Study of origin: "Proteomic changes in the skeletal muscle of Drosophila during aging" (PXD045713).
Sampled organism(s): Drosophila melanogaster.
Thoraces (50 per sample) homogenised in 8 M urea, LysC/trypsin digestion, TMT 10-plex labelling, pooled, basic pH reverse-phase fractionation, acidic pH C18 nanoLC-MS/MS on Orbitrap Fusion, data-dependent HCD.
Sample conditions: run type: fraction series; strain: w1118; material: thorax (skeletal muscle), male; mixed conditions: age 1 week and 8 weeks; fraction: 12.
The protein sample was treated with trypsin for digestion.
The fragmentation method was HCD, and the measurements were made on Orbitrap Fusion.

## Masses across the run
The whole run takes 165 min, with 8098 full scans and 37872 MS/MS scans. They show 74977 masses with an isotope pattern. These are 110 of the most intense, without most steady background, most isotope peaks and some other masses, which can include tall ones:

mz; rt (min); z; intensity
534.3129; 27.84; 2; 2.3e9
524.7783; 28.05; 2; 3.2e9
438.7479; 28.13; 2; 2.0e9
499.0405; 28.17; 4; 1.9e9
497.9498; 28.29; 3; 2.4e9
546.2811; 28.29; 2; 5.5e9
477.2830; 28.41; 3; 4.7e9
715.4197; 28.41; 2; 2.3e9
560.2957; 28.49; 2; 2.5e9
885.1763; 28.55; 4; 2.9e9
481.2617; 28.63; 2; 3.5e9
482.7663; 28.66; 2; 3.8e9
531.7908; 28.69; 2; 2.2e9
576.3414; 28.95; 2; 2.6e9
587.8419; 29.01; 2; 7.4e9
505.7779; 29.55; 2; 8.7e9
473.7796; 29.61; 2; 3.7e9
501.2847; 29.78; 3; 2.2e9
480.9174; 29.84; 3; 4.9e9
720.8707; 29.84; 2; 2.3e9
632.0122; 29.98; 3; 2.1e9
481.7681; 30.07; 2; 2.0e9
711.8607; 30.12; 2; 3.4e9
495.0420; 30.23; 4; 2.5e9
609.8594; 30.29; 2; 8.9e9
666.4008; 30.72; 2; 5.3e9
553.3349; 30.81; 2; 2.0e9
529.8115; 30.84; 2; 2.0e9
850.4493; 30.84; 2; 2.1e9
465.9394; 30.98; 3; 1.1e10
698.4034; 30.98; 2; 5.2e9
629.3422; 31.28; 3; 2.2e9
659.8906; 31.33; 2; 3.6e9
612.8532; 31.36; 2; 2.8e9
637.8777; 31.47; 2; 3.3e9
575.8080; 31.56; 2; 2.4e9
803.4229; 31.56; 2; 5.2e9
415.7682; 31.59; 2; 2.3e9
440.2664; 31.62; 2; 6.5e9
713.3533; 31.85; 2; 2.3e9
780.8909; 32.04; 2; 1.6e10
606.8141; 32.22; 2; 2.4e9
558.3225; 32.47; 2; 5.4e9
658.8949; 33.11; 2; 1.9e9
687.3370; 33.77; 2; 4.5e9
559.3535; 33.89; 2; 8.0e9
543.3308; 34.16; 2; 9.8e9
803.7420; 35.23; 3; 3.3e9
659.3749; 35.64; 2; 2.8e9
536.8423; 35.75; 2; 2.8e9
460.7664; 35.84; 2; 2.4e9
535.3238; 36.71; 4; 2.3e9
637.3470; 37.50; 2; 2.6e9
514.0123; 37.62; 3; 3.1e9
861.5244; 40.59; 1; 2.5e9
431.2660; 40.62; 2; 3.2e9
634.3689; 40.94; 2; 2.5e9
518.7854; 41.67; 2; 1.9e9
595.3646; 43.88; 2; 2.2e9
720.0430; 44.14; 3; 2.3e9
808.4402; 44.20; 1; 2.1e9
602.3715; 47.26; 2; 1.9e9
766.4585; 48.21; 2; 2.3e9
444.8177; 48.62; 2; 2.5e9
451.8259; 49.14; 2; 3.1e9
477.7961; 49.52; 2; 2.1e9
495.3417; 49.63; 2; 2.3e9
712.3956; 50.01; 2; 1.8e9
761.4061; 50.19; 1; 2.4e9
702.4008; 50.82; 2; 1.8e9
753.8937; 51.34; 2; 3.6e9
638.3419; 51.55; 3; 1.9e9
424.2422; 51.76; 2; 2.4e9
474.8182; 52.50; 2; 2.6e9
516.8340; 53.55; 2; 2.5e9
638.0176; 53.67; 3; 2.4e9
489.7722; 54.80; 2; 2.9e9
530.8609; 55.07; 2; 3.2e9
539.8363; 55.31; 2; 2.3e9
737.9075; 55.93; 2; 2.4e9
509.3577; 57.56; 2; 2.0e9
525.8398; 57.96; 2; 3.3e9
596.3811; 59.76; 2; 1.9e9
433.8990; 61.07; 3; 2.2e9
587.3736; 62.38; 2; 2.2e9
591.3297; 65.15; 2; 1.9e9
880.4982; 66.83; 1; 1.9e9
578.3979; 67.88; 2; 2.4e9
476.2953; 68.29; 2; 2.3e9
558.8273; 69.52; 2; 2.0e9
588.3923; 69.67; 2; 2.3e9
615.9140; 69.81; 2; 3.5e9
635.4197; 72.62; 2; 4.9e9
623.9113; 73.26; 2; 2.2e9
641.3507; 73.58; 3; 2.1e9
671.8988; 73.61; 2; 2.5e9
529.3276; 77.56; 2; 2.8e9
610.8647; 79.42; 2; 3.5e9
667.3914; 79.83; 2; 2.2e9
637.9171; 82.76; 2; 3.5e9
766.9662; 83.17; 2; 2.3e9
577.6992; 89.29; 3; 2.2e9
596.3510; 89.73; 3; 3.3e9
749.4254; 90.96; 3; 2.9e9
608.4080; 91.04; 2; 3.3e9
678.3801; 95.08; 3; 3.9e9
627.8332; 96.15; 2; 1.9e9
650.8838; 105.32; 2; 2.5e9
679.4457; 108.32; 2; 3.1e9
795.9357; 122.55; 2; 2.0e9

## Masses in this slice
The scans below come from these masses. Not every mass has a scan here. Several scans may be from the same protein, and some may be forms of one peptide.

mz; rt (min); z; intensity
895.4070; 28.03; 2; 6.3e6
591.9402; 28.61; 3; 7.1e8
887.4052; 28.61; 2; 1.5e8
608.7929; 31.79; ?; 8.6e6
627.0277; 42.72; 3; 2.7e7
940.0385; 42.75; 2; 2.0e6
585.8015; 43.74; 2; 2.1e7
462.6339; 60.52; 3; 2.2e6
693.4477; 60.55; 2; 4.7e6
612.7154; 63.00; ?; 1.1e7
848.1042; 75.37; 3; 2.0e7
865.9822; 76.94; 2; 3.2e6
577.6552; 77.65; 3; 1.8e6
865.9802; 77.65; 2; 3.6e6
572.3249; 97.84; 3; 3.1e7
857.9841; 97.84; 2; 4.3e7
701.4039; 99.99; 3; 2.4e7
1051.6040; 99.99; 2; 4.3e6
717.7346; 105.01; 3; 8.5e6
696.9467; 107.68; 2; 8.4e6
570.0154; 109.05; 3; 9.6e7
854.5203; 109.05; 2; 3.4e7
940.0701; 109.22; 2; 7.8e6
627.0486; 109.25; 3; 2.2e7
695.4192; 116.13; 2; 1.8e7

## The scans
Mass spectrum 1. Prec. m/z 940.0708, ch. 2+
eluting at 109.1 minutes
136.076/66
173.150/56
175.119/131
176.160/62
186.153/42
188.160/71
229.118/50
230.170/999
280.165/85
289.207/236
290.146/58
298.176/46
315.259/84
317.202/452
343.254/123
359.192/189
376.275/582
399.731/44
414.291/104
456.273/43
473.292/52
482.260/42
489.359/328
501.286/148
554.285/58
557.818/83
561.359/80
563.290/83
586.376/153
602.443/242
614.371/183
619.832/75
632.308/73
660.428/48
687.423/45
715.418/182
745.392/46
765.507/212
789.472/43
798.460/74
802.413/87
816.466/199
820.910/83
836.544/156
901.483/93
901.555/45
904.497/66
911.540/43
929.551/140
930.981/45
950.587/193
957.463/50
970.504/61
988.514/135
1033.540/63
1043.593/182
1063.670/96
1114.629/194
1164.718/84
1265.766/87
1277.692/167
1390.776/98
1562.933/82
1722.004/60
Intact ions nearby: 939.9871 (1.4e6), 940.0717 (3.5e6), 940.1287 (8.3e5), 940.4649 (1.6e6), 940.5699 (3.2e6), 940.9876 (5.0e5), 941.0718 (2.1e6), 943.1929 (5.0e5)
Possible peptides:
1) [+229.1629]-SPSLTTLNAYLIK[+229.1629] (confident)
Source protein: PH-sensitive chloride channel 1, isoform N (pHCl-1, M9PI70)
Fragment assignments: 230.17 -> intact tag, 376.28 -> y1, 317.20 -> b1, 489.36 -> y2, 602.44 -> y3, 289.21 -> a1, 765.51 -> y4, 816.47 -> b6, 1114.63 -> b9, 950.59 -> y6, 614.37 -> b4, 1043.59 -> b8, 715.42 -> b5, 1277.69 -> b10, 836.54 -> y5, 586.38 -> a4, 501.29 -> b3, 929.55 -> b7, 1390.78 -> b11, 1063.67 -> y7, 1265.77 -> y9, 280.17 -> int. PSL-H2O, 1164.72 -> y8, 1562.93 -> y12, 798.46 -> b6-H2O, 136.08 -> immonium Y, 473.29 -> a3, 298.18 -> int. PSL, 687.42 -> a5, 901.56 -> a7, 911.54 -> b7-H2O

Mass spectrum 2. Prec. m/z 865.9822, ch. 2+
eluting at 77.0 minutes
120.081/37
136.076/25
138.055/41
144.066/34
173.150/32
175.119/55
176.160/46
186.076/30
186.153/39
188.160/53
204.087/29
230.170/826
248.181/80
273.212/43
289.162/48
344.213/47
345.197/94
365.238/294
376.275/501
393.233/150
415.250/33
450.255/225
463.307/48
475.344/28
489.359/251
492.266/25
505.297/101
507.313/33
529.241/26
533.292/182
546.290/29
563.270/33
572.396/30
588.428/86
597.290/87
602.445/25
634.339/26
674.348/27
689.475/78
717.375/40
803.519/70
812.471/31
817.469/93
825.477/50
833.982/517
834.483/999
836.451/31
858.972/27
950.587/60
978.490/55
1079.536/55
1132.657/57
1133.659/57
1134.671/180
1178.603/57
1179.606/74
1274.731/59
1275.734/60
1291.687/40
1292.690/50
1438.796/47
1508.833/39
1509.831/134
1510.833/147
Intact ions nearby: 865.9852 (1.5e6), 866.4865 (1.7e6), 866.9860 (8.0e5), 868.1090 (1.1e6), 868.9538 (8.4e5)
Possible peptides:
1) [+229.1629]-YGM[+15.9949]PSFNTVLK[+229.1629] (confident)
Source protein: RE10908p (Dmel\CG8613, Q5BIA9)
Fragment assignments: 834.48 -> parent-CH4SO²⁺+i, 230.17 -> intact tag, 833.98 -> parent-CH4SO²⁺, 376.28 -> y1, 365.24 -> a1, 489.36 -> y2, 450.26 -> b2, 533.29 -> b3-CH4SO, 1134.67 -> y8, 393.23 -> b1, 597.29 -> b3, 588.43 -> y3, 689.48 -> y4, 1179.61 -> b9-CH4SO+i, 803.52 -> y5, 1275.73 -> y10-CH4SO+i, 950.59 -> y6, 1274.73 -> y10-CH4SO, 1178.60 -> b9-CH4SO, 978.49 -> b7-CH4SO, 1079.54 -> b8-CH4SO, 1292.69 -> b10-CH4SO+i, 717.38 -> b5-CH4SO, 1291.69 -> b10-CH4SO, 120.08 -> immonium F, 136.08 -> immonium Y

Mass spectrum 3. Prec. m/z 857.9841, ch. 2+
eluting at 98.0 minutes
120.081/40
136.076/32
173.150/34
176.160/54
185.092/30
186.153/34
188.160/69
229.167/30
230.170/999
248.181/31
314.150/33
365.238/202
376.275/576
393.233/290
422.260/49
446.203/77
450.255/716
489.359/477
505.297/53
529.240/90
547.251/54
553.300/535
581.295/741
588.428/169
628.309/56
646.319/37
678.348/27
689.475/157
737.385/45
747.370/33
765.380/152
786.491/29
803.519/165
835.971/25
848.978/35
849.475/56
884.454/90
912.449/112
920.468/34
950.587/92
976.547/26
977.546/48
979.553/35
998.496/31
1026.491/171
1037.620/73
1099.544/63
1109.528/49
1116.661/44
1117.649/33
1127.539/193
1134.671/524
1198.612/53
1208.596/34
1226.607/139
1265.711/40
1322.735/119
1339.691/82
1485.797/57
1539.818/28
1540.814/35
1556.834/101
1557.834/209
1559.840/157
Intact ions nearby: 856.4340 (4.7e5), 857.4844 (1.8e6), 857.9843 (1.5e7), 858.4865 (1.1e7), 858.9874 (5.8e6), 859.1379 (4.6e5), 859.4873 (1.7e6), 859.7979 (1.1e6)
Relative to scan 2, this peptide measures about 16.00 Da lighter. Shared peaks include that scan's b2, y1, y2, y3, y4, y5, y6 and y8. Moved by the same mass: scan 2's b3 to 581.30.
Possible peptides:
1) [+229.1629]-YGMPSFNTVLK[+229.1629] (confident)
Source protein: RE10908p (Dmel\CG8613, Q5BIA9)
Fragment assignments: 230.17 -> intact tag, 581.30 -> b3, 450.26 -> b2, 376.28 -> y1, 553.30 -> a3, 1134.67 -> y8, 489.36 -> y2, 393.23 -> b1, 365.24 -> a1, 1127.54 -> b8, 1026.49 -> b7, 588.43 -> y3, 803.52 -> y5, 689.48 -> y4, 765.38 -> b5, 1226.61 -> b9, 1322.74 -> y10, 912.45 -> b6, 950.59 -> y6, 884.45 -> a6, 1339.69 -> b10, 446.20 -> int. PSFN, 1037.62 -> y7, 1099.54 -> a8, 849.48 -> parent-NH3²⁺, 547.25 -> int. PSFNT, 1198.61 -> a9, 422.26 -> a2, 1109.53 -> b8-H2O, 737.39 -> a5, 1116.66 -> y8-H2O, 1265.71 -> y9, 120.08 -> immonium F, 646.32 -> int. PSFNTV, 848.98 -> parent-H2O²⁺, 1208.60 -> b9-H2O, 1117.65 -> y8-NH3, 747.37 -> b5-H2O, 136.08 -> immonium Y, 998.50 -> a7, 185.09 -> int. PS, 786.49 -> y5-NH3, 678.35 -> b4

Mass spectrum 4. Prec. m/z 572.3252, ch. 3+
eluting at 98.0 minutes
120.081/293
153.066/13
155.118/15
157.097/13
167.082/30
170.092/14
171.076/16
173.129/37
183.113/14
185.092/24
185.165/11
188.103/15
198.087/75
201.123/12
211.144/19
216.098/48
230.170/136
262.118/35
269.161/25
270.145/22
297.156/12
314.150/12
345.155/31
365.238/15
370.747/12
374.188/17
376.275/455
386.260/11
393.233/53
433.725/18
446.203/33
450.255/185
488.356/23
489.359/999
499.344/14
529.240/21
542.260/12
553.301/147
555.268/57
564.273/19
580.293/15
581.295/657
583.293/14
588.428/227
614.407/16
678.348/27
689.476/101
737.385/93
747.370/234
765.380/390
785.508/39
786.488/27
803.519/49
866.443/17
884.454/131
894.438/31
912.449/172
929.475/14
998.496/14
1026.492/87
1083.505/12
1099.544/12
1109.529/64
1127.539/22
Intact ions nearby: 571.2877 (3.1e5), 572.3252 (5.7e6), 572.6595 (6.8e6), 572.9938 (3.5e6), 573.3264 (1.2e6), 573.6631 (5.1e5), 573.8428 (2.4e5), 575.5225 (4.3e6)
Same neutral mass as scan 3, in a different charge state and at about the same time. The peaks in common include that scan's b6, b7, b8, y1, y2, y3, y4 and y5.
Possible peptides:
1) [+229.1629]-YGMPSFNTVLK[+229.1629] (confident)
Source protein: RE10908p (Dmel\CG8613, Q5BIA9)
Fragment assignments: 489.36 -> y2, 581.30 -> b3, 376.28 -> y1, 765.38 -> b5, 120.08 -> immonium F, 747.37 -> b5-H2O, 588.43 -> y3, 450.26 -> b2, 912.45 -> b6, 553.30 -> a3, 230.17 -> intact tag, 884.45 -> a6, 689.48 -> y4, 737.39 -> a5, 1026.49 -> b7, 198.09 -> int. NT-H2O, 1109.53 -> b8-H2O, 393.23 -> b1, 803.52 -> y5, 216.10 -> int. NT, 785.51 -> y5-H2O, 173.13 -> int. TV-CO, 262.12 -> int. FN, 446.20 -> int. PSFN, 894.44 -> b6-H2O, 167.08 -> int. PS-H2O, 786.49 -> y5-NH3, 678.35 -> b4, 185.09 -> int. PS, 1127.54 -> b8, 365.24 -> a1, 188.10 -> int. NT-CO, 998.50 -> a7, 183.11 -> int. TV-H2O, 157.10 -> int. PS-CO, 1099.54 -> a8, 201.12 -> int. TV

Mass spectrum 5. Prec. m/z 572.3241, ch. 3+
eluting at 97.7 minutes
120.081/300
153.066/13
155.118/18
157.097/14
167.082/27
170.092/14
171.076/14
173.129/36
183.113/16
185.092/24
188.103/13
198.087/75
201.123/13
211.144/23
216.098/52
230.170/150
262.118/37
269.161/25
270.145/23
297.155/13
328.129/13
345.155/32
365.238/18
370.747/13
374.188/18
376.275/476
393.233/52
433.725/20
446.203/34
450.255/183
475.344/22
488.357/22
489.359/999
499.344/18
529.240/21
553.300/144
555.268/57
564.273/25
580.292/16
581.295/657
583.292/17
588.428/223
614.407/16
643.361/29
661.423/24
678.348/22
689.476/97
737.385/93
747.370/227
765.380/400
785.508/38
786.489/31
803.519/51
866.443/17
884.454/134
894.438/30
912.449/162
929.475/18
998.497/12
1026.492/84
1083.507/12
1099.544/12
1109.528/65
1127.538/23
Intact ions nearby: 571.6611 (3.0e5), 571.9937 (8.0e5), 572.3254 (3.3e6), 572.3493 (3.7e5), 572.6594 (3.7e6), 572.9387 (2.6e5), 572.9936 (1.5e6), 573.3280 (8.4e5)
The same neutral mass as scan 3, in a different charge state and at about the same time. The peaks in common include scan 3's b6, b7, b8, y1, y2, y3, y4 and y5.
Possible peptides:
1) [+229.1629]-YGMPSFNTVLK[+229.1629] (confident)
Source protein: RE10908p (Dmel\CG8613, Q5BIA9)
Fragment assignments: 489.36 -> y2, 581.30 -> b3, 376.28 -> y1, 765.38 -> b5, 120.08 -> immonium F, 747.37 -> b5-H2O, 588.43 -> y3, 450.26 -> b2, 912.45 -> b6, 230.17 -> intact tag, 553.30 -> a3, 884.45 -> a6, 689.48 -> y4, 737.39 -> a5, 1026.49 -> b7, 198.09 -> int. NT-H2O, 1109.53 -> b8-H2O, 216.10 -> int. NT, 393.23 -> b1, 803.52 -> y5, 785.51 -> y5-H2O, 262.12 -> int. FN, 173.13 -> int. TV-CO, 446.20 -> int. PSFN, 786.49 -> y5-NH3, 894.44 -> b6-H2O, 167.08 -> int. PS-H2O, 185.09 -> int. PS, 1127.54 -> b8, 678.35 -> b4, 365.24 -> a1, 183.11 -> int. TV-H2O, 157.10 -> int. PS-CO, 188.10 -> int. NT-CO, 201.12 -> int. TV, 1099.54 -> a8, 998.50 -> a7

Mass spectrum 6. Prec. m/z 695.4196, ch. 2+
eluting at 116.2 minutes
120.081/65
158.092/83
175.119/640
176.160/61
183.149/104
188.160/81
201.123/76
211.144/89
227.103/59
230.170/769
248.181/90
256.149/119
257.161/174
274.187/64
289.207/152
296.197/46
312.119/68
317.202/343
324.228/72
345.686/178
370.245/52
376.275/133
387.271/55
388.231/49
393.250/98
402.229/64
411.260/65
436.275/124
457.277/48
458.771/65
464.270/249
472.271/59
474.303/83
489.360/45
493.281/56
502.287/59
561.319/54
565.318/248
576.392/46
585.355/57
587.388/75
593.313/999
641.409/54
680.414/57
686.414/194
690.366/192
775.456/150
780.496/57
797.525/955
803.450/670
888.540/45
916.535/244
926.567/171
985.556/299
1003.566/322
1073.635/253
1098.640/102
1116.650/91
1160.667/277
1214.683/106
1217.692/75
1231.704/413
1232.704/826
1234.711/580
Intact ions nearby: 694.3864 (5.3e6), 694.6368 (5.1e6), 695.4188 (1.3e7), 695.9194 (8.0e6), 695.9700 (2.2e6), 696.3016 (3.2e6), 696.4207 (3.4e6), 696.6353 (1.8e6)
Possible peptides:
1) [+229.1629]-SFEPILSLVR (confident)
Source protein: Protein zer-1 homolog (CG12084, Q9W0E8)
Fragment assignments: 593.31 -> b3, 797.53 -> y7, 230.17 -> intact tag, 803.45 -> b5, 175.12 -> y1, 317.20 -> b1, 1003.57 -> b7, 985.56 -> b7-H2O, 1073.64 -> y9, 464.27 -> b2, 565.32 -> a3, 916.54 -> b6, 686.41 -> parent-H2O²⁺, 690.37 -> b4, 257.16 -> y2-NH3, 926.57 -> y8, 289.21 -> a1, 775.46 -> a5, 436.28 -> a2, 183.15 -> int. PI-CO, 1098.64 -> b8-H2O, 1116.65 -> b8, 211.14 -> int. PI, 158.09 -> y1-NH3, 474.30 -> y4, 201.12 -> int. LS, 587.39 -> y5, 324.23 -> int. PIL, 411.26 -> int. PILS, 120.08 -> immonium F, 274.19 -> y2, 227.10 -> int. EP, 780.50 -> y7-NH3, 387.27 -> y3, 370.25 -> y3-NH3, 457.28 -> y4-NH3, 888.54 -> a6

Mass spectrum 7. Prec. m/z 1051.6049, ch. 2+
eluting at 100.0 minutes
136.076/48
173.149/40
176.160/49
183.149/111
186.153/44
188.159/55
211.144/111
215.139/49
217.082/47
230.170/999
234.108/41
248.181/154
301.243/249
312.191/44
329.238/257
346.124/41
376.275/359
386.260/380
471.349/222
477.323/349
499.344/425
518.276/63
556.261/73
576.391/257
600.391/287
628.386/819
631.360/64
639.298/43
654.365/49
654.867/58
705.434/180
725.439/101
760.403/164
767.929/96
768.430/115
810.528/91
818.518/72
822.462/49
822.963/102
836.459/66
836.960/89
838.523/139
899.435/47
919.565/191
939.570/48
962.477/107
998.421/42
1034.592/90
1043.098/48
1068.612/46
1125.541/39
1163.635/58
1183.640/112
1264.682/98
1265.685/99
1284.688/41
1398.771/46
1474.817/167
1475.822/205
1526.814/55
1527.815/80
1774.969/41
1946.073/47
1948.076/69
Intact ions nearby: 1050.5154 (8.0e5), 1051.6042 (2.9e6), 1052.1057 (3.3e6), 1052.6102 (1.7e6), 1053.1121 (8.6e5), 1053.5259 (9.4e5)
Possible peptides:
1) [+229.1629]-VGLEPITEDTLEVTK[+229.1629] (confident)
Source protein: AT25231p (Strip, Q8IRD5)
Fragment assignments: 230.17 -> intact tag, 628.39 -> b4, 499.34 -> b3, 386.26 -> b2, 376.28 -> y1, 477.32 -> y2, 600.39 -> a4, 329.24 -> b1, 576.39 -> y3, 301.24 -> a1, 471.35 -> a3, 1475.82 -> y11+i, 919.57 -> y6, 705.43 -> y4, 1474.82 -> y11, 838.52 -> b6, 1183.64 -> b9, 211.14 -> int. PI, 183.15 -> int. PI-CO, 725.44 -> b5, 1265.69 -> y9+i, 1264.68 -> y9, 810.53 -> a6, 1034.59 -> y7, 1527.82 -> b12+i, 556.26 -> int. PITED, 818.52 -> y5, 1163.64 -> y8, 1526.81 -> b12, 215.14 -> int. IT, 939.57 -> b7, 1043.10 -> parent-NH3²⁺, 217.08 -> int. DT, 1068.61 -> b8, 312.19 -> int. PIT, 346.12 -> int. TED, 1284.69 -> b10

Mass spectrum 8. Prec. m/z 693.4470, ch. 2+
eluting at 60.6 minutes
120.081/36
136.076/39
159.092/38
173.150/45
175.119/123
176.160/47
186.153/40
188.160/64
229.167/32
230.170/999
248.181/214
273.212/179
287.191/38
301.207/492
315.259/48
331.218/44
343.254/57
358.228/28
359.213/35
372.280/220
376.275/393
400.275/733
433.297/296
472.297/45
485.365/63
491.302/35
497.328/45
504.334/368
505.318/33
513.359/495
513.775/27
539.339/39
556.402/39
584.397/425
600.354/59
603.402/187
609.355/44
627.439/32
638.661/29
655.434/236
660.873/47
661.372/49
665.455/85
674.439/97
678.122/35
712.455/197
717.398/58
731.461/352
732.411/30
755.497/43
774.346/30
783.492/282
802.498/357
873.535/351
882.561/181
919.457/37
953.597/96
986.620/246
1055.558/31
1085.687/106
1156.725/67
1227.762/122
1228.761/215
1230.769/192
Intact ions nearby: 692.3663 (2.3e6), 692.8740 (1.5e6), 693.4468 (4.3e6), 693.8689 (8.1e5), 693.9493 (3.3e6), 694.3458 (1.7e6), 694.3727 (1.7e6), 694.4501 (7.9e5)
Possible peptides:
1) [+229.1629]-AVLAAGAVAGK[+229.1629] (confident)
Source protein: Rho GTPase activating protein at 18B, isoform C (RhoGAP18B, Q9VWL7)
Fragment assignments: 230.17 -> intact tag, 400.28 -> b2, 513.36 -> b3, 301.21 -> b1, 584.40 -> b4, 376.28 -> y1, 504.33 -> y3, 802.50 -> y7, 731.46 -> y6, 873.54 -> y8, 433.30 -> y2, 783.49 -> b7, 986.62 -> y9, 655.43 -> b5, 372.28 -> a2, 712.46 -> b6, 603.40 -> y4, 882.56 -> b8, 273.21 -> a1, 1085.69 -> y10, 674.44 -> y5, 953.60 -> b9, 485.37 -> a3, 755.50 -> a7, 556.40 -> a4, 627.44 -> a5

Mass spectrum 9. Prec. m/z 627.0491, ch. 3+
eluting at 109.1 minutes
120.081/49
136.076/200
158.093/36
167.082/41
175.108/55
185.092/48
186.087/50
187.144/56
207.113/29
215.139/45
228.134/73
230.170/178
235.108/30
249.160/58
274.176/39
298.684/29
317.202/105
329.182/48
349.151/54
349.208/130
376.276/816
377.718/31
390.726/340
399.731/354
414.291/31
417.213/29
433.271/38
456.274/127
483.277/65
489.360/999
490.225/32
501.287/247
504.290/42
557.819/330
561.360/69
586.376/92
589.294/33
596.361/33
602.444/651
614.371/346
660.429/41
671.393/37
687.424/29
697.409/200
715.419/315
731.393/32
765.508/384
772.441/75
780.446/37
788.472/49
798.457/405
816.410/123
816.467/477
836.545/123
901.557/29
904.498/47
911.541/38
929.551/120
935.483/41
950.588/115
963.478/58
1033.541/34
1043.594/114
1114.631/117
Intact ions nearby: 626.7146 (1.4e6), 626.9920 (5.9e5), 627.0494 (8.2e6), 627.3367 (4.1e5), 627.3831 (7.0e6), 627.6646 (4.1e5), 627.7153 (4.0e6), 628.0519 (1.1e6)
The same neutral mass as scan 1, at another charge and at about the same time. Shared peaks include scan 1's b8, b9, y1, y2, y3, y4, y5 and y6.
Possible peptides:
1) [+229.1629]-SPSLTTLNAYLIK[+229.1629] (confident)
Source protein: PH-sensitive chloride channel 1, isoform N (pHCl-1, M9PI70)
Fragment assignments: 489.36 -> y2, 376.28 -> y1, 602.44 -> y3, 816.47 -> b6, 798.46 -> b6-H2O, 765.51 -> y4, 614.37 -> b4, 715.42 -> b5, 501.29 -> b3, 697.41 -> b5-H2O, 136.08 -> immonium Y, 230.17 -> intact tag, 836.55 -> y5, 929.55 -> b7, 1114.63 -> b9, 950.59 -> y6, 1043.59 -> b8, 317.20 -> b1, 586.38 -> a4, 228.13 -> int. LN, 483.28 -> b3-H2O, 187.14 -> int. LT-CO, 349.15 -> int. NAY, 186.09 -> int. NA, 788.47 -> a6, 329.18 -> int. TLN, 185.09 -> int. PS, 215.14 -> int. LT, 167.08 -> int. PS-H2O, 911.54 -> b7-H2O, 158.09 -> int. NA-CO, 596.36 -> b4-H2O, 235.11 -> int. AY, 687.42 -> a5, 901.56 -> a7, 207.11 -> int. AY-CO

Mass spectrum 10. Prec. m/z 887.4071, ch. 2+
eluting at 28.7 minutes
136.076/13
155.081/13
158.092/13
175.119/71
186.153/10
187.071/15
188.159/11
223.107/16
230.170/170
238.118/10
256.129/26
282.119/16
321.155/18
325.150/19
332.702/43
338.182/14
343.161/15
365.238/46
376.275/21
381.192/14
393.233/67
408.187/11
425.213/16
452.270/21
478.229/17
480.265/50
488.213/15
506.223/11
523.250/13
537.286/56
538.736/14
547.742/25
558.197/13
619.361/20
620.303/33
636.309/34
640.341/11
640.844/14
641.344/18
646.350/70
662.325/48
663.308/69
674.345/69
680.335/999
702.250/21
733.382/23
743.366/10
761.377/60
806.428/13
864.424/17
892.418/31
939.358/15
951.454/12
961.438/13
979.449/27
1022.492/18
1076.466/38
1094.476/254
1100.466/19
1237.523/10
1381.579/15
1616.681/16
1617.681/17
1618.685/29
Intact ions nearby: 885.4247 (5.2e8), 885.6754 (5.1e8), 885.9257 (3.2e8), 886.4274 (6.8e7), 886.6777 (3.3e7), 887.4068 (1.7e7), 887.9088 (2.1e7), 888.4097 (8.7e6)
Possible peptides:
1) [+229.1629]-YSGHSMSDPGTSYR (confident)
Source protein: Pyruvate dehydrogenase E1 component subunit alpha (Pdha1, Q7KVX1)
Fragment assignments: 680.34 -> y6, 1094.48 -> b8, 230.17 -> intact tag, 175.12 -> y1, 646.35 -> a4, 674.35 -> b4, 663.31 -> y6-NH3, 393.23 -> b1, 761.38 -> b5, 537.29 -> b3, 480.27 -> b2, 662.33 -> y6-H2O, 365.24 -> a1, 1076.47 -> b8-H2O, 892.42 -> b6, 979.45 -> b7, 256.13 -> int. PGT, 547.74 -> b8²⁺, 733.38 -> a5, 452.27 -> a2, 1100.47 -> y10, 321.16 -> y2-NH3, 864.42 -> a6, 282.12 -> int. SGH, 425.21 -> y3, 343.16 -> int. PGTS, 1381.58 -> y13, 338.18 -> y2, 538.74 -> b8-H2O²⁺, 155.08 -> int. PG, 158.09 -> y1-NH3, 961.44 -> b7-H2O, 136.08 -> immonium Y, 951.45 -> a7, 408.19 -> y3-NH3, 506.22 -> int. PGTSY, 743.37 -> b5-H2O, 1237.52 -> y11, 238.12 -> int. PGT-H2O

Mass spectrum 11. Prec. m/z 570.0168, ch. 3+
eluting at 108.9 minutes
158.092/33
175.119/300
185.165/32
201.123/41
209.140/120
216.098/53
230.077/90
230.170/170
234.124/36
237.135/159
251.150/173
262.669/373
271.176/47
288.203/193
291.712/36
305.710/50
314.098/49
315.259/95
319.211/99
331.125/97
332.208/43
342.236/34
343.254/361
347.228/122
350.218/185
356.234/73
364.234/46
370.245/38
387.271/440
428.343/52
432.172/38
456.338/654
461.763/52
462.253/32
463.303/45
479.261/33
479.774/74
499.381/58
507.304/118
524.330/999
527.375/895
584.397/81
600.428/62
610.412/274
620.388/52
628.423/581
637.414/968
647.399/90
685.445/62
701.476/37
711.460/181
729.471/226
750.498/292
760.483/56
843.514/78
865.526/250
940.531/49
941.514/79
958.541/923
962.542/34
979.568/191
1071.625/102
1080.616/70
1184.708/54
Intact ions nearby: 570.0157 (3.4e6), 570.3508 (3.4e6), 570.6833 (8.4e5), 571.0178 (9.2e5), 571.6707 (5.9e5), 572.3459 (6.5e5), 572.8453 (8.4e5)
Possible peptides:
1) [+229.1629]-LLATTNDILHVIR (confident)
Source protein: RE10908p (Dmel\CG8613, Q5BIA9)
Fragment assignments: 524.33 -> y4, 637.41 -> y5, 958.54 -> b7, 527.38 -> b3, 456.34 -> b2, 628.42 -> b4, 387.27 -> y3, 262.67 -> y4²⁺, 343.25 -> b1, 175.12 -> y1, 750.50 -> y6, 610.41 -> b4-H2O, 865.53 -> y7, 729.47 -> b5, 288.20 -> y2, 979.57 -> y8, 350.22 -> int. LHV, 711.46 -> b5-H2O, 251.15 -> int. LH, 230.17 -> intact tag, 237.14 -> int. HV, 209.14 -> int. HV-CO, 507.30 -> y4-NH3, 1071.63 -> b8, 319.21 -> y5²⁺, 331.13 -> int. TND, 315.26 -> a1, 230.08 -> int. ND, 941.51 -> b7-NH3, 843.51 -> b6, 1080.62 -> y9, 600.43 -> a4, 499.38 -> a3, 1184.71 -> b9, 216.10 -> int. TN, 428.34 -> a2, 620.39 -> y5-NH3, 940.53 -> b7-H2O, 271.18 -> y2-NH3, 364.23 -> int. ILH, 463.30 -> int. ILHV, 432.17 -> int. TTND, 370.25 -> y3-NH3, 701.48 -> a5, 962.54 -> y8-NH3, 479.26 -> int. DILH, 158.09 -> y1-NH3

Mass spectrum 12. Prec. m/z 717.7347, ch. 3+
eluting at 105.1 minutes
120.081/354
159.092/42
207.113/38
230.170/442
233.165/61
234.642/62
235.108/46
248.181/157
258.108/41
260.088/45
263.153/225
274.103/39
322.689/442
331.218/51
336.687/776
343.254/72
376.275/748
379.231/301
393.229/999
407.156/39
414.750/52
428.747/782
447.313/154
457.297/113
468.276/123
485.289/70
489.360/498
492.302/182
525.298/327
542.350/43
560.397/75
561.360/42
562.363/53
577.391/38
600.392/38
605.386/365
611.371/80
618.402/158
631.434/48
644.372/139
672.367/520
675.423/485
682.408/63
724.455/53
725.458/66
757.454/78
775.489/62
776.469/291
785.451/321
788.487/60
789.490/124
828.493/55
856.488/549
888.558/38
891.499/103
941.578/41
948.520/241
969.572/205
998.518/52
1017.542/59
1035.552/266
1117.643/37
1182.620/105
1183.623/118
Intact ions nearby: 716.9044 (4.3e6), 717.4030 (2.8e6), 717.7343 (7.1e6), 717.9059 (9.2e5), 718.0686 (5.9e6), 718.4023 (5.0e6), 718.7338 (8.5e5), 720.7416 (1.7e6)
Possible peptides:
1) [+229.1629]-THGFLALFSGDTGEIK[+229.1629] (confident)
Source protein: RuvB-like helicase 2 (rept, Q9V3K3)
Fragment assignments: 393.23 -> b5²⁺, 428.75 -> b6²⁺, 336.69 -> b4²⁺, 376.28 -> y1, 856.49 -> b6, 672.37 -> b4, 489.36 -> y2, 675.42 -> y4, 230.17 -> intact tag, 120.08 -> immonium F, 525.30 -> b3, 785.45 -> b5, 776.47 -> y5, 1035.55 -> y8, 948.52 -> y7, 263.15 -> b3²⁺, 969.57 -> b7, 618.40 -> y3, 644.37 -> a4, 468.28 -> b2, 1183.62 -> y9+i, 1182.62 -> y9, 891.50 -> y6, 757.45 -> a5, 485.29 -> b7²⁺, 234.64 -> b2²⁺, 1017.54 -> y8-H2O, 828.49 -> a6, 331.22 -> b1, 235.11 -> int. FS, 260.09 -> int. SGD, 941.58 -> a7, 274.10 -> int. GDT, 407.16 -> int. FSGD, 207.11 -> int. FS-CO, 600.39 -> y3-H2O

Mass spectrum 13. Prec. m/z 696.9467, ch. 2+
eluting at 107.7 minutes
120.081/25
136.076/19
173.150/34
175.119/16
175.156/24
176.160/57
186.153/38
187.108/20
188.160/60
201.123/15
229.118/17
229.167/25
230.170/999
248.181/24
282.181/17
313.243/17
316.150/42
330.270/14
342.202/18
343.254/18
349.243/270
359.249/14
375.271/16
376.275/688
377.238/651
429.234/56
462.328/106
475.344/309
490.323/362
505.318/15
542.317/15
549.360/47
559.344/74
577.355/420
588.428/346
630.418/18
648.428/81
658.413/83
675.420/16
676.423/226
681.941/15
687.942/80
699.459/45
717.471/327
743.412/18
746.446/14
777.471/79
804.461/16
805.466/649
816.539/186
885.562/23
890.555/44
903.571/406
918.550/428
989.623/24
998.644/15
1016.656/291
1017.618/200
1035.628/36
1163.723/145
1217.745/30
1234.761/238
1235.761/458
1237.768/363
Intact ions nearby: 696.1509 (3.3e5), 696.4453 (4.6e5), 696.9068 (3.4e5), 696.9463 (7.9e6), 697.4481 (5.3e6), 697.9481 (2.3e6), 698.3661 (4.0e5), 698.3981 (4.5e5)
Possible peptides:
1) [+229.1629]-FLSVELVK[+229.1629] (confident)
Source protein: palmitoyl-protein hydrolase (CG11935, A0A4D6K2Q0)
Fragment assignments: 230.17 -> intact tag, 376.28 -> y1, 377.24 -> b1, 805.47 -> b5, 918.55 -> b6, 577.36 -> b3, 903.57 -> y6, 490.32 -> b2, 588.43 -> y3, 717.47 -> y4, 475.34 -> y2, 1016.66 -> y7, 349.24 -> a1, 676.42 -> b4, 1017.62 -> b7, 816.54 -> y5, 462.33 -> a2, 658.41 -> b4-H2O, 648.43 -> a4, 687.94 -> parent-H2O²⁺, 777.47 -> a5, 559.34 -> b3-H2O, 429.23 -> int. LSVE, 549.36 -> a3, 699.46 -> y4-H2O, 890.56 -> a6, 316.15 -> int. SVE, 120.08 -> immonium F, 989.62 -> a7, 885.56 -> y6-H2O, 187.11 -> int. SV, 342.20 -> int. VEL, 229.12 -> int. VE, 998.64 -> y7-H2O, 201.12 -> int. LS, 359.25 -> y1-NH3

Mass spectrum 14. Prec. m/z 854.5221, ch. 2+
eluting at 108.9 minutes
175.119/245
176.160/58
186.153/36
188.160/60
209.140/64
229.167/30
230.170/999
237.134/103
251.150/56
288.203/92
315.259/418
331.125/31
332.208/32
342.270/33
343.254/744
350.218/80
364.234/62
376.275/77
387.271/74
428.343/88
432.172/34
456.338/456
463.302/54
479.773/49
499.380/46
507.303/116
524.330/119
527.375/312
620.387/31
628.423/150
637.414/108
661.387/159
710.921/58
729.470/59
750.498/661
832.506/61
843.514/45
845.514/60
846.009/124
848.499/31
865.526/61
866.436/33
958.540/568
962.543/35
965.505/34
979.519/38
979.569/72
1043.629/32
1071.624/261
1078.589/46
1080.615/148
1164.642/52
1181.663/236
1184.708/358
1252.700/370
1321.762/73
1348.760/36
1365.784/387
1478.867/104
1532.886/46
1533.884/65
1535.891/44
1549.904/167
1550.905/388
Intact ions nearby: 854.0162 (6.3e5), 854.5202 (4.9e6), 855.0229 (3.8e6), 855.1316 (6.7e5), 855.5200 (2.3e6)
Same neutral mass as scan 11, at another charge and at about the same time. The peaks in common include that scan's y2, y3, y4, y5, y6, y7, y8 and y9.
Possible peptides:
1) [+229.1629]-LLATTNDILHVIR (confident)
Source protein: RE10908p (Dmel\CG8613, Q5BIA9)
Fragment assignments: 230.17 -> intact tag, 343.25 -> b1, 750.50 -> y6, 958.54 -> b7, 456.34 -> b2, 315.26 -> a1, 1365.78 -> y12, 1252.70 -> y11, 1184.71 -> b9, 527.38 -> b3, 1071.62 -> b8, 175.12 -> y1, 1181.66 -> y10, 661.39 -> b10²⁺, 628.42 -> b4, 1080.62 -> y9, 846.01 -> parent-NH3²⁺, 524.33 -> y4, 507.30 -> y4-NH3, 637.41 -> y5, 237.13 -> int. HV, 288.20 -> y2, 428.34 -> a2, 350.22 -> int. LHV, 387.27 -> y3, 1321.76 -> b10, 979.57 -> y8, 209.14 -> int. HV-CO, 364.23 -> int. ILH, 865.53 -> y7, 845.51 -> parent-H2O²⁺, 729.47 -> b5, 710.92 -> b11²⁺, 251.15 -> int. LH, 463.30 -> int. ILHV, 1164.64 -> y10-NH3, 499.38 -> a3, 843.51 -> b6, 1348.76 -> y12-NH3, 962.54 -> y8-NH3, 432.17 -> int. TTND, 1043.63 -> a8, 620.39 -> y5-NH3, 848.50 -> y7-NH3, 331.13 -> int. TND

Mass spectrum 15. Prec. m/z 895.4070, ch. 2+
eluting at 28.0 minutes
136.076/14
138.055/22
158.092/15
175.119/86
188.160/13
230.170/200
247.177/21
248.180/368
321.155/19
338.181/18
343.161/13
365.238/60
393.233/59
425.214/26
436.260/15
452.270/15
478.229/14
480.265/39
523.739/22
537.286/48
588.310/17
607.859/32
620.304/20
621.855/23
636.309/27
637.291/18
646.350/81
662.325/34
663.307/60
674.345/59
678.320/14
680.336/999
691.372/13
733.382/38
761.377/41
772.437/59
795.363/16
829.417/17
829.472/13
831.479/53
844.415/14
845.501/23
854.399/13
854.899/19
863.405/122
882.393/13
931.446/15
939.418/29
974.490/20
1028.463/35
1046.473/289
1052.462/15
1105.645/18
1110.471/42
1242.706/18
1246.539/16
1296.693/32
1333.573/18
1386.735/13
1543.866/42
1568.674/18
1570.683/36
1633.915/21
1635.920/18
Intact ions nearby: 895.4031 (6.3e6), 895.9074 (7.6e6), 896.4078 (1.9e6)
Against scan 10, the neutral mass is about 16.00 Da heavier. Recurring here: scan 10's b2, b3, b4, b5, y1, y2, y3 and y6. Shifted by that mass: that scan's b8 to 1110.47.
Possible peptides:
1) [+229.1629]-YSGHSM[+15.9949]SDPGTSYR (confident)
Source protein: Pyruvate dehydrogenase E1 component subunit alpha (Pdha1, Q7KVX1)
Fragment assignments: 680.34 -> y6, 1046.47 -> b8-CH4SO, 230.17 -> intact tag, 863.41 -> parent-CH4SO²⁺, 175.12 -> y1, 646.35 -> a4, 365.24 -> a1, 663.31 -> y6-NH3, 393.23 -> b1, 674.35 -> b4, 537.29 -> b3, 1110.47 -> b8, 761.38 -> b5, 480.27 -> b2, 733.38 -> a5, 662.33 -> y6-H2O, 425.21 -> y3, 321.16 -> y2-NH3, 1333.57 -> y13-CH4SO, 338.18 -> y2, 795.36 -> y7, 1246.54 -> b10-H2O, 158.09 -> y1-NH3, 452.27 -> a2, 1052.46 -> y10-CH4SO, 931.45 -> b7-CH4SO, 136.08 -> immonium Y, 844.42 -> b6-CH4SO, 882.39 -> y8, 343.16 -> int. PGTS

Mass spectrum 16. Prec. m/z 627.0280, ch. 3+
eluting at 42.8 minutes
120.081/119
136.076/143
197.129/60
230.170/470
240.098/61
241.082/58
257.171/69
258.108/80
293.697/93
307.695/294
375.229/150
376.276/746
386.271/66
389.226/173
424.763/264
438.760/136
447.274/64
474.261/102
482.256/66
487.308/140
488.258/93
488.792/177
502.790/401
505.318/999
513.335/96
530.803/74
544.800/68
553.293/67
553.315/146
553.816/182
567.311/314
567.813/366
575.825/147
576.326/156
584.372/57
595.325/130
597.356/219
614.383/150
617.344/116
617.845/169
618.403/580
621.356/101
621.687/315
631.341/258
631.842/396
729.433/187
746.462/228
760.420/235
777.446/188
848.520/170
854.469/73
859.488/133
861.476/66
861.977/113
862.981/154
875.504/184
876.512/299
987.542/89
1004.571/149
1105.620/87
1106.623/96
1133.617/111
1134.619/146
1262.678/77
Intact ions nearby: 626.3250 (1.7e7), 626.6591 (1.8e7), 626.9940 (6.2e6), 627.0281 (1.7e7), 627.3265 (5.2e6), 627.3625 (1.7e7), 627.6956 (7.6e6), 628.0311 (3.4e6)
Possible peptides:
1) [+229.1629]-RVEYVQEQIEK[+229.1629] (confident)
Source protein: Probable prefoldin subunit 5 (Pfdn5, Q9VCZ8)
Fragment assignments: 505.32 -> y2, 376.28 -> y1, 618.40 -> y3, 230.17 -> intact tag, 502.79 -> b6²⁺, 631.84 -> b8²⁺+i, 567.81 -> b7²⁺+i, 567.31 -> b7²⁺, 876.51 -> b5, 307.70 -> b3²⁺, 631.34 -> b8²⁺, 760.42 -> b4-NH3, 746.46 -> y4, 597.36 -> b3-NH3, 777.45 -> b4, 729.43 -> y4-NH3, 875.50 -> y5, 389.23 -> b4²⁺, 848.52 -> a5, 614.38 -> b3, 1004.57 -> b6, 1134.62 -> b7+i, 136.08 -> immonium Y, 487.31 -> y2-H2O, 438.76 -> b5²⁺, 859.49 -> b5-NH3, 1133.62 -> b7, 621.36 -> parent-NH3³⁺, 1106.62 -> a7+i, 987.54 -> b6-NH3, 1105.62 -> a7, 258.11 -> int. QE, 386.27 -> b1, 240.10 -> int. QE-H2O

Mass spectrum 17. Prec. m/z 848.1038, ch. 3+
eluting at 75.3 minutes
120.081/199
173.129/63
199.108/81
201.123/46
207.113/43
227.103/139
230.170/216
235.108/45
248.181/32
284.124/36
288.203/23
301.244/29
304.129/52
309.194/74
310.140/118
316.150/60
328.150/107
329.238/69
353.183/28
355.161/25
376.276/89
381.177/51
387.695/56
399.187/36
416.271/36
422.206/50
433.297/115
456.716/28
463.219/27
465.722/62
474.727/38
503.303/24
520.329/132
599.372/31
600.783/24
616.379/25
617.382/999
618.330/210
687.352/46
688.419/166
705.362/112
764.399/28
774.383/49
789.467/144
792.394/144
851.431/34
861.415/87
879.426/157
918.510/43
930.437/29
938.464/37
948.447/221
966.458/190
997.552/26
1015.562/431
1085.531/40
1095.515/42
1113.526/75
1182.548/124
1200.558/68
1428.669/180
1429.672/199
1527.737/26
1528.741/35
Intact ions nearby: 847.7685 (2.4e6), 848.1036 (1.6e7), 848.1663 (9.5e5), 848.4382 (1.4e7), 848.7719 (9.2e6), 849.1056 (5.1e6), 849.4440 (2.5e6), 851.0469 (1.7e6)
Possible peptides:
1) [+229.1629]-VSSDSSSSFSIDVPETAPSGK[+229.1629] (confident)
Source protein: G-protein coupled receptor moody (moody, Q9W534)
Fragment assignments: 617.38 -> y4, 1015.56 -> y8, 948.45 -> b8-H2O, 230.17 -> intact tag, 618.33 -> b4, 1429.67 -> b12+i, 120.08 -> immonium F, 966.46 -> b8, 1428.67 -> b12, 688.42 -> y5, 879.43 -> b7, 792.39 -> b6, 789.47 -> y6, 227.10 -> int. PE, 520.33 -> y3, 1182.55 -> b10-H2O, 310.14 -> int. PET-H2O, 433.30 -> y2, 705.36 -> b5, 328.15 -> int. PET, 376.28 -> y1, 861.42 -> b7-H2O, 199.11 -> int. PE-CO, 1113.53 -> b9, 309.19 -> y4²⁺, 329.24 -> b1, 1200.56 -> b10, 173.13 -> int. SI-CO, 316.15 -> int. SID, 774.38 -> b6-H2O, 687.35 -> b5-H2O, 201.12 -> int. SI, 235.11 -> int. SF, 918.51 -> y7, 207.11 -> int. SF-CO, 1095.52 -> b9-H2O, 1085.53 -> a9, 938.46 -> a8, 399.19 -> int. PETA, 416.27 -> b2, 1528.74 -> b13+i, 851.43 -> a7, 599.37 -> y4-H2O, 301.24 -> a1, 764.40 -> a6, 463.22 -> int. FSID, 997.55 -> y8-H2O, 1527.74 -> b13, 503.30 -> b3

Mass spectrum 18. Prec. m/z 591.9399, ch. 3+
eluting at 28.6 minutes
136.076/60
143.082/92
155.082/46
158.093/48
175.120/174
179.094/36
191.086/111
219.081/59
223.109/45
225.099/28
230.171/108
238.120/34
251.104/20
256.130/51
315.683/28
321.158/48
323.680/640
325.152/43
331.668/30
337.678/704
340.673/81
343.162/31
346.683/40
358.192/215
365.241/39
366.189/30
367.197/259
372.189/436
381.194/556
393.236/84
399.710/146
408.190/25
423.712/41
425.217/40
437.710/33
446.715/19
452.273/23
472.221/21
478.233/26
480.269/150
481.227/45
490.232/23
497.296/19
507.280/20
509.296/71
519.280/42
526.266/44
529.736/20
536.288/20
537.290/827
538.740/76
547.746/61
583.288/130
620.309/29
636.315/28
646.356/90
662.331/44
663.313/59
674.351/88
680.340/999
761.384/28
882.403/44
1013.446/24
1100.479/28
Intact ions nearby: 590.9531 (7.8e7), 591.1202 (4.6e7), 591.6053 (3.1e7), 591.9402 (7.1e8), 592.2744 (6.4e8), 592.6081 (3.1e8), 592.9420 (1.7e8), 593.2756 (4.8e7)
The same neutral mass as scan 10, at another charge and at about the same time. The peaks in common include scan 10's b3, b4, b5, b8²⁺, y1, y3, y6 and y10.
Possible peptides:
1) [+229.1629]-YSGHSMSDPGTSYR (confident)
Source protein: Pyruvate dehydrogenase E1 component subunit alpha (Pdha1, Q7KVX1)
Fragment assignments: 680.34 -> y6, 537.29 -> b3, 337.68 -> b4²⁺, 381.19 -> b5²⁺, 372.19 -> b5-H2O²⁺, 175.12 -> y1, 480.27 -> b2, 583.29 -> y5, 191.09 -> int. SM-CO, 230.17 -> intact tag, 646.36 -> a4, 674.35 -> b4, 393.24 -> b1, 340.67 -> y6²⁺, 538.74 -> b8-H2O²⁺, 509.30 -> a3, 547.75 -> b8²⁺, 136.08 -> immonium Y, 663.31 -> y6-NH3, 219.08 -> int. SM, 256.13 -> int. PGT, 158.09 -> y1-NH3, 321.16 -> y2-NH3, 155.08 -> int. PG, 481.23 -> b7-H2O²⁺, 223.11 -> int. SY-CO, 662.33 -> y6-H2O, 882.40 -> y8, 526.27 -> y4, 519.28 -> b3-H2O, 425.22 -> y3, 365.24 -> a1, 238.12 -> int. PGT-H2O, 437.71 -> b6-H2O²⁺, 343.16 -> int. PGTS, 331.67 -> y6-H2O²⁺, 1100.48 -> y10, 225.10 -> int. HS, 761.38 -> b5, 408.19 -> y3-NH3, 1013.45 -> y9, 490.23 -> b7²⁺, 452.27 -> a2, 251.10 -> int. SY, 446.72 -> b6²⁺

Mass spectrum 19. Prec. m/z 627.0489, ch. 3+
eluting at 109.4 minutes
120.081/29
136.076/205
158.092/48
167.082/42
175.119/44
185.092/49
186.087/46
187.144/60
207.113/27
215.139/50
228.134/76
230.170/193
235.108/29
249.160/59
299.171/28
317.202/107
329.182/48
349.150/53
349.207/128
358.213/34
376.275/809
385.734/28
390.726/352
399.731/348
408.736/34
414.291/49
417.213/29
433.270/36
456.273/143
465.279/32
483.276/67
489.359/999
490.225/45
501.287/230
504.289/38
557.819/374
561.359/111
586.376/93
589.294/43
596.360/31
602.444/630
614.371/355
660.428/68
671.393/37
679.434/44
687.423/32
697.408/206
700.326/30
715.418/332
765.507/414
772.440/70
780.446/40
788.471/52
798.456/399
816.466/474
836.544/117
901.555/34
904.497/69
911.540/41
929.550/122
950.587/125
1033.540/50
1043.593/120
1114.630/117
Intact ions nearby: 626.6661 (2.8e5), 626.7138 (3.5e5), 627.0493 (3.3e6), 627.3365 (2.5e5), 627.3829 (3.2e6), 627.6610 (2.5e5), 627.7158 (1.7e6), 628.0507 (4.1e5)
The same precursor as scan 9 and at about the same time. The peaks in common include scan 9's b8, b9, y1, y2, y3, y4, y5 and y6.
Possible peptides:
1) [+229.1629]-SPSLTTLNAYLIK[+229.1629] (confident)
Source protein: PH-sensitive chloride channel 1, isoform N (pHCl-1, M9PI70)
Fragment assignments: 489.36 -> y2, 376.28 -> y1, 602.44 -> y3, 816.47 -> b6, 765.51 -> y4, 798.46 -> b6-H2O, 614.37 -> b4, 715.42 -> b5, 501.29 -> b3, 697.41 -> b5-H2O, 136.08 -> immonium Y, 230.17 -> intact tag, 950.59 -> y6, 929.55 -> b7, 1043.59 -> b8, 836.54 -> y5, 1114.63 -> b9, 317.20 -> b1, 586.38 -> a4, 228.13 -> int. LN, 483.28 -> b3-H2O, 187.14 -> int. LT-CO, 349.15 -> int. NAY, 788.47 -> a6, 215.14 -> int. LT, 185.09 -> int. PS, 329.18 -> int. TLN, 158.09 -> int. NA-CO, 186.09 -> int. NA, 167.08 -> int. PS-H2O, 911.54 -> b7-H2O, 901.56 -> a7, 687.42 -> a5, 596.36 -> b4-H2O, 235.11 -> int. AY, 299.17 -> int. LNA, 207.11 -> int. AY-CO

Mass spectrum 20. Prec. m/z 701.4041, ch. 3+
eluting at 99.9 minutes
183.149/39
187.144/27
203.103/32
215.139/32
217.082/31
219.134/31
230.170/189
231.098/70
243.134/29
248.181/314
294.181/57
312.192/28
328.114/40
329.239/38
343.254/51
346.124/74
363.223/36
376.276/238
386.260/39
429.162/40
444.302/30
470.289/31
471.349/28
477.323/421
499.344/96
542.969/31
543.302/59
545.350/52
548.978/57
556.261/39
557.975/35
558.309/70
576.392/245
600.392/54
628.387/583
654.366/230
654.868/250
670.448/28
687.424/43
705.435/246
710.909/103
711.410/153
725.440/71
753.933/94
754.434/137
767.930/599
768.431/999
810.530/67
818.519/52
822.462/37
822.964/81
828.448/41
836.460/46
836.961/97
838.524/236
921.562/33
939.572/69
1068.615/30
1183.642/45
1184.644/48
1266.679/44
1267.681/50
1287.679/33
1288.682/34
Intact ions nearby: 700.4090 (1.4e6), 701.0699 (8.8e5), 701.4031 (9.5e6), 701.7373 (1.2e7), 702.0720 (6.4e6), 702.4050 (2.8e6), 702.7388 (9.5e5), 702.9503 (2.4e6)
The same neutral mass as scan 7, in a different charge state and at about the same time. Shared peaks include that scan's b7, b8, b9, y1, y2, y3, y4 and y5.
Possible peptides:
1) [+229.1629]-VGLEPITEDTLEVTK[+229.1629] (confident)
Source protein: AT25231p (Strip, Q8IRD5)
Fragment assignments: 628.39 -> b4, 477.32 -> y2, 705.44 -> y4, 576.39 -> y3, 376.28 -> y1, 838.52 -> b6, 230.17 -> intact tag, 499.34 -> b3, 346.12 -> int. TED, 725.44 -> b5, 939.57 -> b7, 810.53 -> a6, 294.18 -> int. PIT-H2O, 600.39 -> a4, 818.52 -> y5, 1267.68 -> b10-H2O+i, 1184.64 -> b9+i, 1183.64 -> b9, 1266.68 -> b10-H2O, 687.42 -> y4-H2O, 328.11 -> int. TED-H2O, 556.26 -> int. PITED, 386.26 -> b2, 329.24 -> b1, 921.56 -> b7-H2O, 1068.62 -> b8, 312.19 -> int. PIT, 471.35 -> a3

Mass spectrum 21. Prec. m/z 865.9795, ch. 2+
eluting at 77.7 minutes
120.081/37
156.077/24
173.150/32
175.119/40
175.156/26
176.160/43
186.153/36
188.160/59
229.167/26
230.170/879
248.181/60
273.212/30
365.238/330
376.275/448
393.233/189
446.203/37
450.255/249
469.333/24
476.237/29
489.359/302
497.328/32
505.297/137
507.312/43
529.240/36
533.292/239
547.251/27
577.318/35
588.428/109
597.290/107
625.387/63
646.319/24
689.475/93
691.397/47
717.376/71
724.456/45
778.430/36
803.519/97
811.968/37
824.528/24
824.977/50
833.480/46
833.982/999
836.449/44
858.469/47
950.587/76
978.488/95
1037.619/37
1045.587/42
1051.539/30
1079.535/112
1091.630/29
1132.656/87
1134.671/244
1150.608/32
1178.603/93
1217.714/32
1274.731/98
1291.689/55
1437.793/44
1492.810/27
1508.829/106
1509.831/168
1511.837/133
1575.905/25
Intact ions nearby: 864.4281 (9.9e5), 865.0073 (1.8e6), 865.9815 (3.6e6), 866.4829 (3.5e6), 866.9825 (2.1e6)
The same precursor as scan 2. The peaks in common include that scan's b3, y1, y2, y3, y4, y5, y6 and y8.
Possible peptides:
1) [+229.1629]-YGM[+15.9949]PSFNTVLK[+229.1629] (confident)
Source protein: RE10908p (Dmel\CG8613, Q5BIA9)
Fragment assignments: 833.98 -> parent-CH4SO²⁺, 230.17 -> intact tag, 376.28 -> y1, 365.24 -> a1, 489.36 -> y2, 450.26 -> b2, 1134.67 -> y8, 533.29 -> b3-CH4SO, 393.23 -> b1, 1079.54 -> b8-CH4SO, 588.43 -> y3, 597.29 -> b3, 1274.73 -> y10-CH4SO, 803.52 -> y5, 978.49 -> b7-CH4SO, 1178.60 -> b9-CH4SO, 689.48 -> y4, 950.59 -> y6, 717.38 -> b5-CH4SO, 1291.69 -> b10-CH4SO, 446.20 -> int. PSFN, 1037.62 -> y7, 120.08 -> immonium F, 1217.71 -> y9-CH4SO, 547.25 -> int. PSFNT, 646.32 -> int. PSFNTV

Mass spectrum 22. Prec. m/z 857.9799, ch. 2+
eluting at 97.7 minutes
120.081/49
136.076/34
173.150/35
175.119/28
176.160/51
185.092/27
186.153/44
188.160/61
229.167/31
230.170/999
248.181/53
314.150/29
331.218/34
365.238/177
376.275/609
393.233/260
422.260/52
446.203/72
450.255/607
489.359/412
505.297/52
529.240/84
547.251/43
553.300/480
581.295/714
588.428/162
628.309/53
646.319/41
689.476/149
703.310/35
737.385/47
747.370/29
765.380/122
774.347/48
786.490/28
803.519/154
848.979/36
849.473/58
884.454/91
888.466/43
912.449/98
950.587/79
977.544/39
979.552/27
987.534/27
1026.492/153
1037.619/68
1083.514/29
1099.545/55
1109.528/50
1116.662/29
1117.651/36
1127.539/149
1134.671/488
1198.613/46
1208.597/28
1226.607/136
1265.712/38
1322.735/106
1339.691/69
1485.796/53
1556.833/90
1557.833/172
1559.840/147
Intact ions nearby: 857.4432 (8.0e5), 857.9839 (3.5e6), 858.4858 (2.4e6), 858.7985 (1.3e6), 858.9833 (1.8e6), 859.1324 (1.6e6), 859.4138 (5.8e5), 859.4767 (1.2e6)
The same neutral mass as scan 5, at another charge and at about the same time. Shared peaks include scan 5's b6, b7, b8, y1, y2, y3, y4 and y5.
Possible peptides:
1) [+229.1629]-YGMPSFNTVLK[+229.1629] (confident)
Source protein: RE10908p (Dmel\CG8613, Q5BIA9)
Fragment assignments: 230.17 -> intact tag, 581.30 -> b3, 376.28 -> y1, 450.26 -> b2, 1134.67 -> y8, 553.30 -> a3, 489.36 -> y2, 393.23 -> b1, 365.24 -> a1, 588.43 -> y3, 803.52 -> y5, 1026.49 -> b7, 1127.54 -> b8, 689.48 -> y4, 1226.61 -> b9, 765.38 -> b5, 1322.74 -> y10, 912.45 -> b6, 884.45 -> a6, 950.59 -> y6, 446.20 -> int. PSFN, 1339.69 -> b10, 1037.62 -> y7, 849.47 -> parent-NH3²⁺, 1099.55 -> a8, 422.26 -> a2, 1109.53 -> b8-H2O, 120.08 -> immonium F, 737.39 -> a5, 1198.61 -> a9, 547.25 -> int. PSFNT, 646.32 -> int. PSFNTV, 1265.71 -> y9, 1117.65 -> y8-NH3, 848.98 -> parent-H2O²⁺, 136.08 -> immonium Y, 1116.66 -> y8-H2O, 747.37 -> b5-H2O, 786.49 -> y5-NH3, 1208.60 -> b9-H2O, 185.09 -> int. PS

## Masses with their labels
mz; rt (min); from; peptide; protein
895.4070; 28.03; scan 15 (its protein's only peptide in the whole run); [+229.1629]-YSGHSM[+15.9949]SDPGTSYR; Pdha1 (rests on one peptide)
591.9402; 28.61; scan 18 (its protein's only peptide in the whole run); [+229.1629]-YSGHSMSDPGTSYR; Pdha1 (rests on one peptide)
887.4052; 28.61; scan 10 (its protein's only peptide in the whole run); [+229.1629]-YSGHSMSDPGTSYR; Pdha1 (rests on one peptide)
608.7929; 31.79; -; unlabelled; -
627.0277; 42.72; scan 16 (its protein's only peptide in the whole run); [+229.1629]-RVEYVQEQIEK[+229.1629]; Pfdn5 (rests on one peptide)
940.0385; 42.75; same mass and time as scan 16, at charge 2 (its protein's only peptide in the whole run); [+229.1629]-RVEYVQEQIEK[+229.1629]; Pfdn5 (rests on one peptide)
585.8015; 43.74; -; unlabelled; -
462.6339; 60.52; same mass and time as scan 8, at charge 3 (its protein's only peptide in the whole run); [+229.1629]-AVLAAGAVAGK[+229.1629]; RhoGAP18B (rests on one peptide)
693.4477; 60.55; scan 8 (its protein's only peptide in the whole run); [+229.1629]-AVLAAGAVAGK[+229.1629]; RhoGAP18B (rests on one peptide)
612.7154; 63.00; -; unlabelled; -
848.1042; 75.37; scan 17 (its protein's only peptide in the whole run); [+229.1629]-VSSDSSSSFSIDVPETAPSGK[+229.1629]; moody (rests on one peptide)
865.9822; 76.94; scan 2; [+229.1629]-YGM[+15.9949]PSFNTVLK[+229.1629]; RE10908p (Q5BIA9)
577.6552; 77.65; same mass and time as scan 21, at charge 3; [+229.1629]-YGM[+15.9949]PSFNTVLK[+229.1629]; RE10908p (Q5BIA9)
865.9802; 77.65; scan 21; [+229.1629]-YGM[+15.9949]PSFNTVLK[+229.1629]; RE10908p (Q5BIA9)
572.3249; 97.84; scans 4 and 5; [+229.1629]-YGMPSFNTVLK[+229.1629]; RE10908p (Q5BIA9)
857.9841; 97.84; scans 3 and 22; [+229.1629]-YGMPSFNTVLK[+229.1629]; RE10908p (Q5BIA9)
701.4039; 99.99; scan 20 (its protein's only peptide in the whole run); [+229.1629]-VGLEPITEDTLEVTK[+229.1629]; Strip (rests on one peptide)
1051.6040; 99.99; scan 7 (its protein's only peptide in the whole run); [+229.1629]-VGLEPITEDTLEVTK[+229.1629]; Strip (rests on one peptide)
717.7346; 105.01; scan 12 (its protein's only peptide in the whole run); [+229.1629]-THGFLALFSGDTGEIK[+229.1629]; rept (rests on one peptide)
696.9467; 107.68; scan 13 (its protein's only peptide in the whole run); [+229.1629]-FLSVELVK[+229.1629]; palmitoyl-protein hydrolase (A0A4D6K2Q0) (rests on one peptide)
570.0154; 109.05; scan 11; [+229.1629]-LLATTNDILHVIR; RE10908p (Q5BIA9)
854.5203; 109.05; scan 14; [+229.1629]-LLATTNDILHVIR; RE10908p (Q5BIA9)
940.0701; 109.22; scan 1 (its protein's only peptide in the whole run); [+229.1629]-SPSLTTLNAYLIK[+229.1629]; pHCl-1 (rests on one peptide)
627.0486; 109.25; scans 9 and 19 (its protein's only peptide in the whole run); [+229.1629]-SPSLTTLNAYLIK[+229.1629]; pHCl-1 (rests on one peptide)
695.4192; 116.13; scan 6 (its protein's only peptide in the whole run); [+229.1629]-SFEPILSLVR; CG12084 (rests on one peptide)

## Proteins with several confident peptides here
- Scans 2, 3, 4, 5, 11, 14, 21 and 22: 2 peptides of RE10908p (Dmel\CG8613, Q5BIA9). These scans cover residues 203-213 and 495-507 of its 808 residues.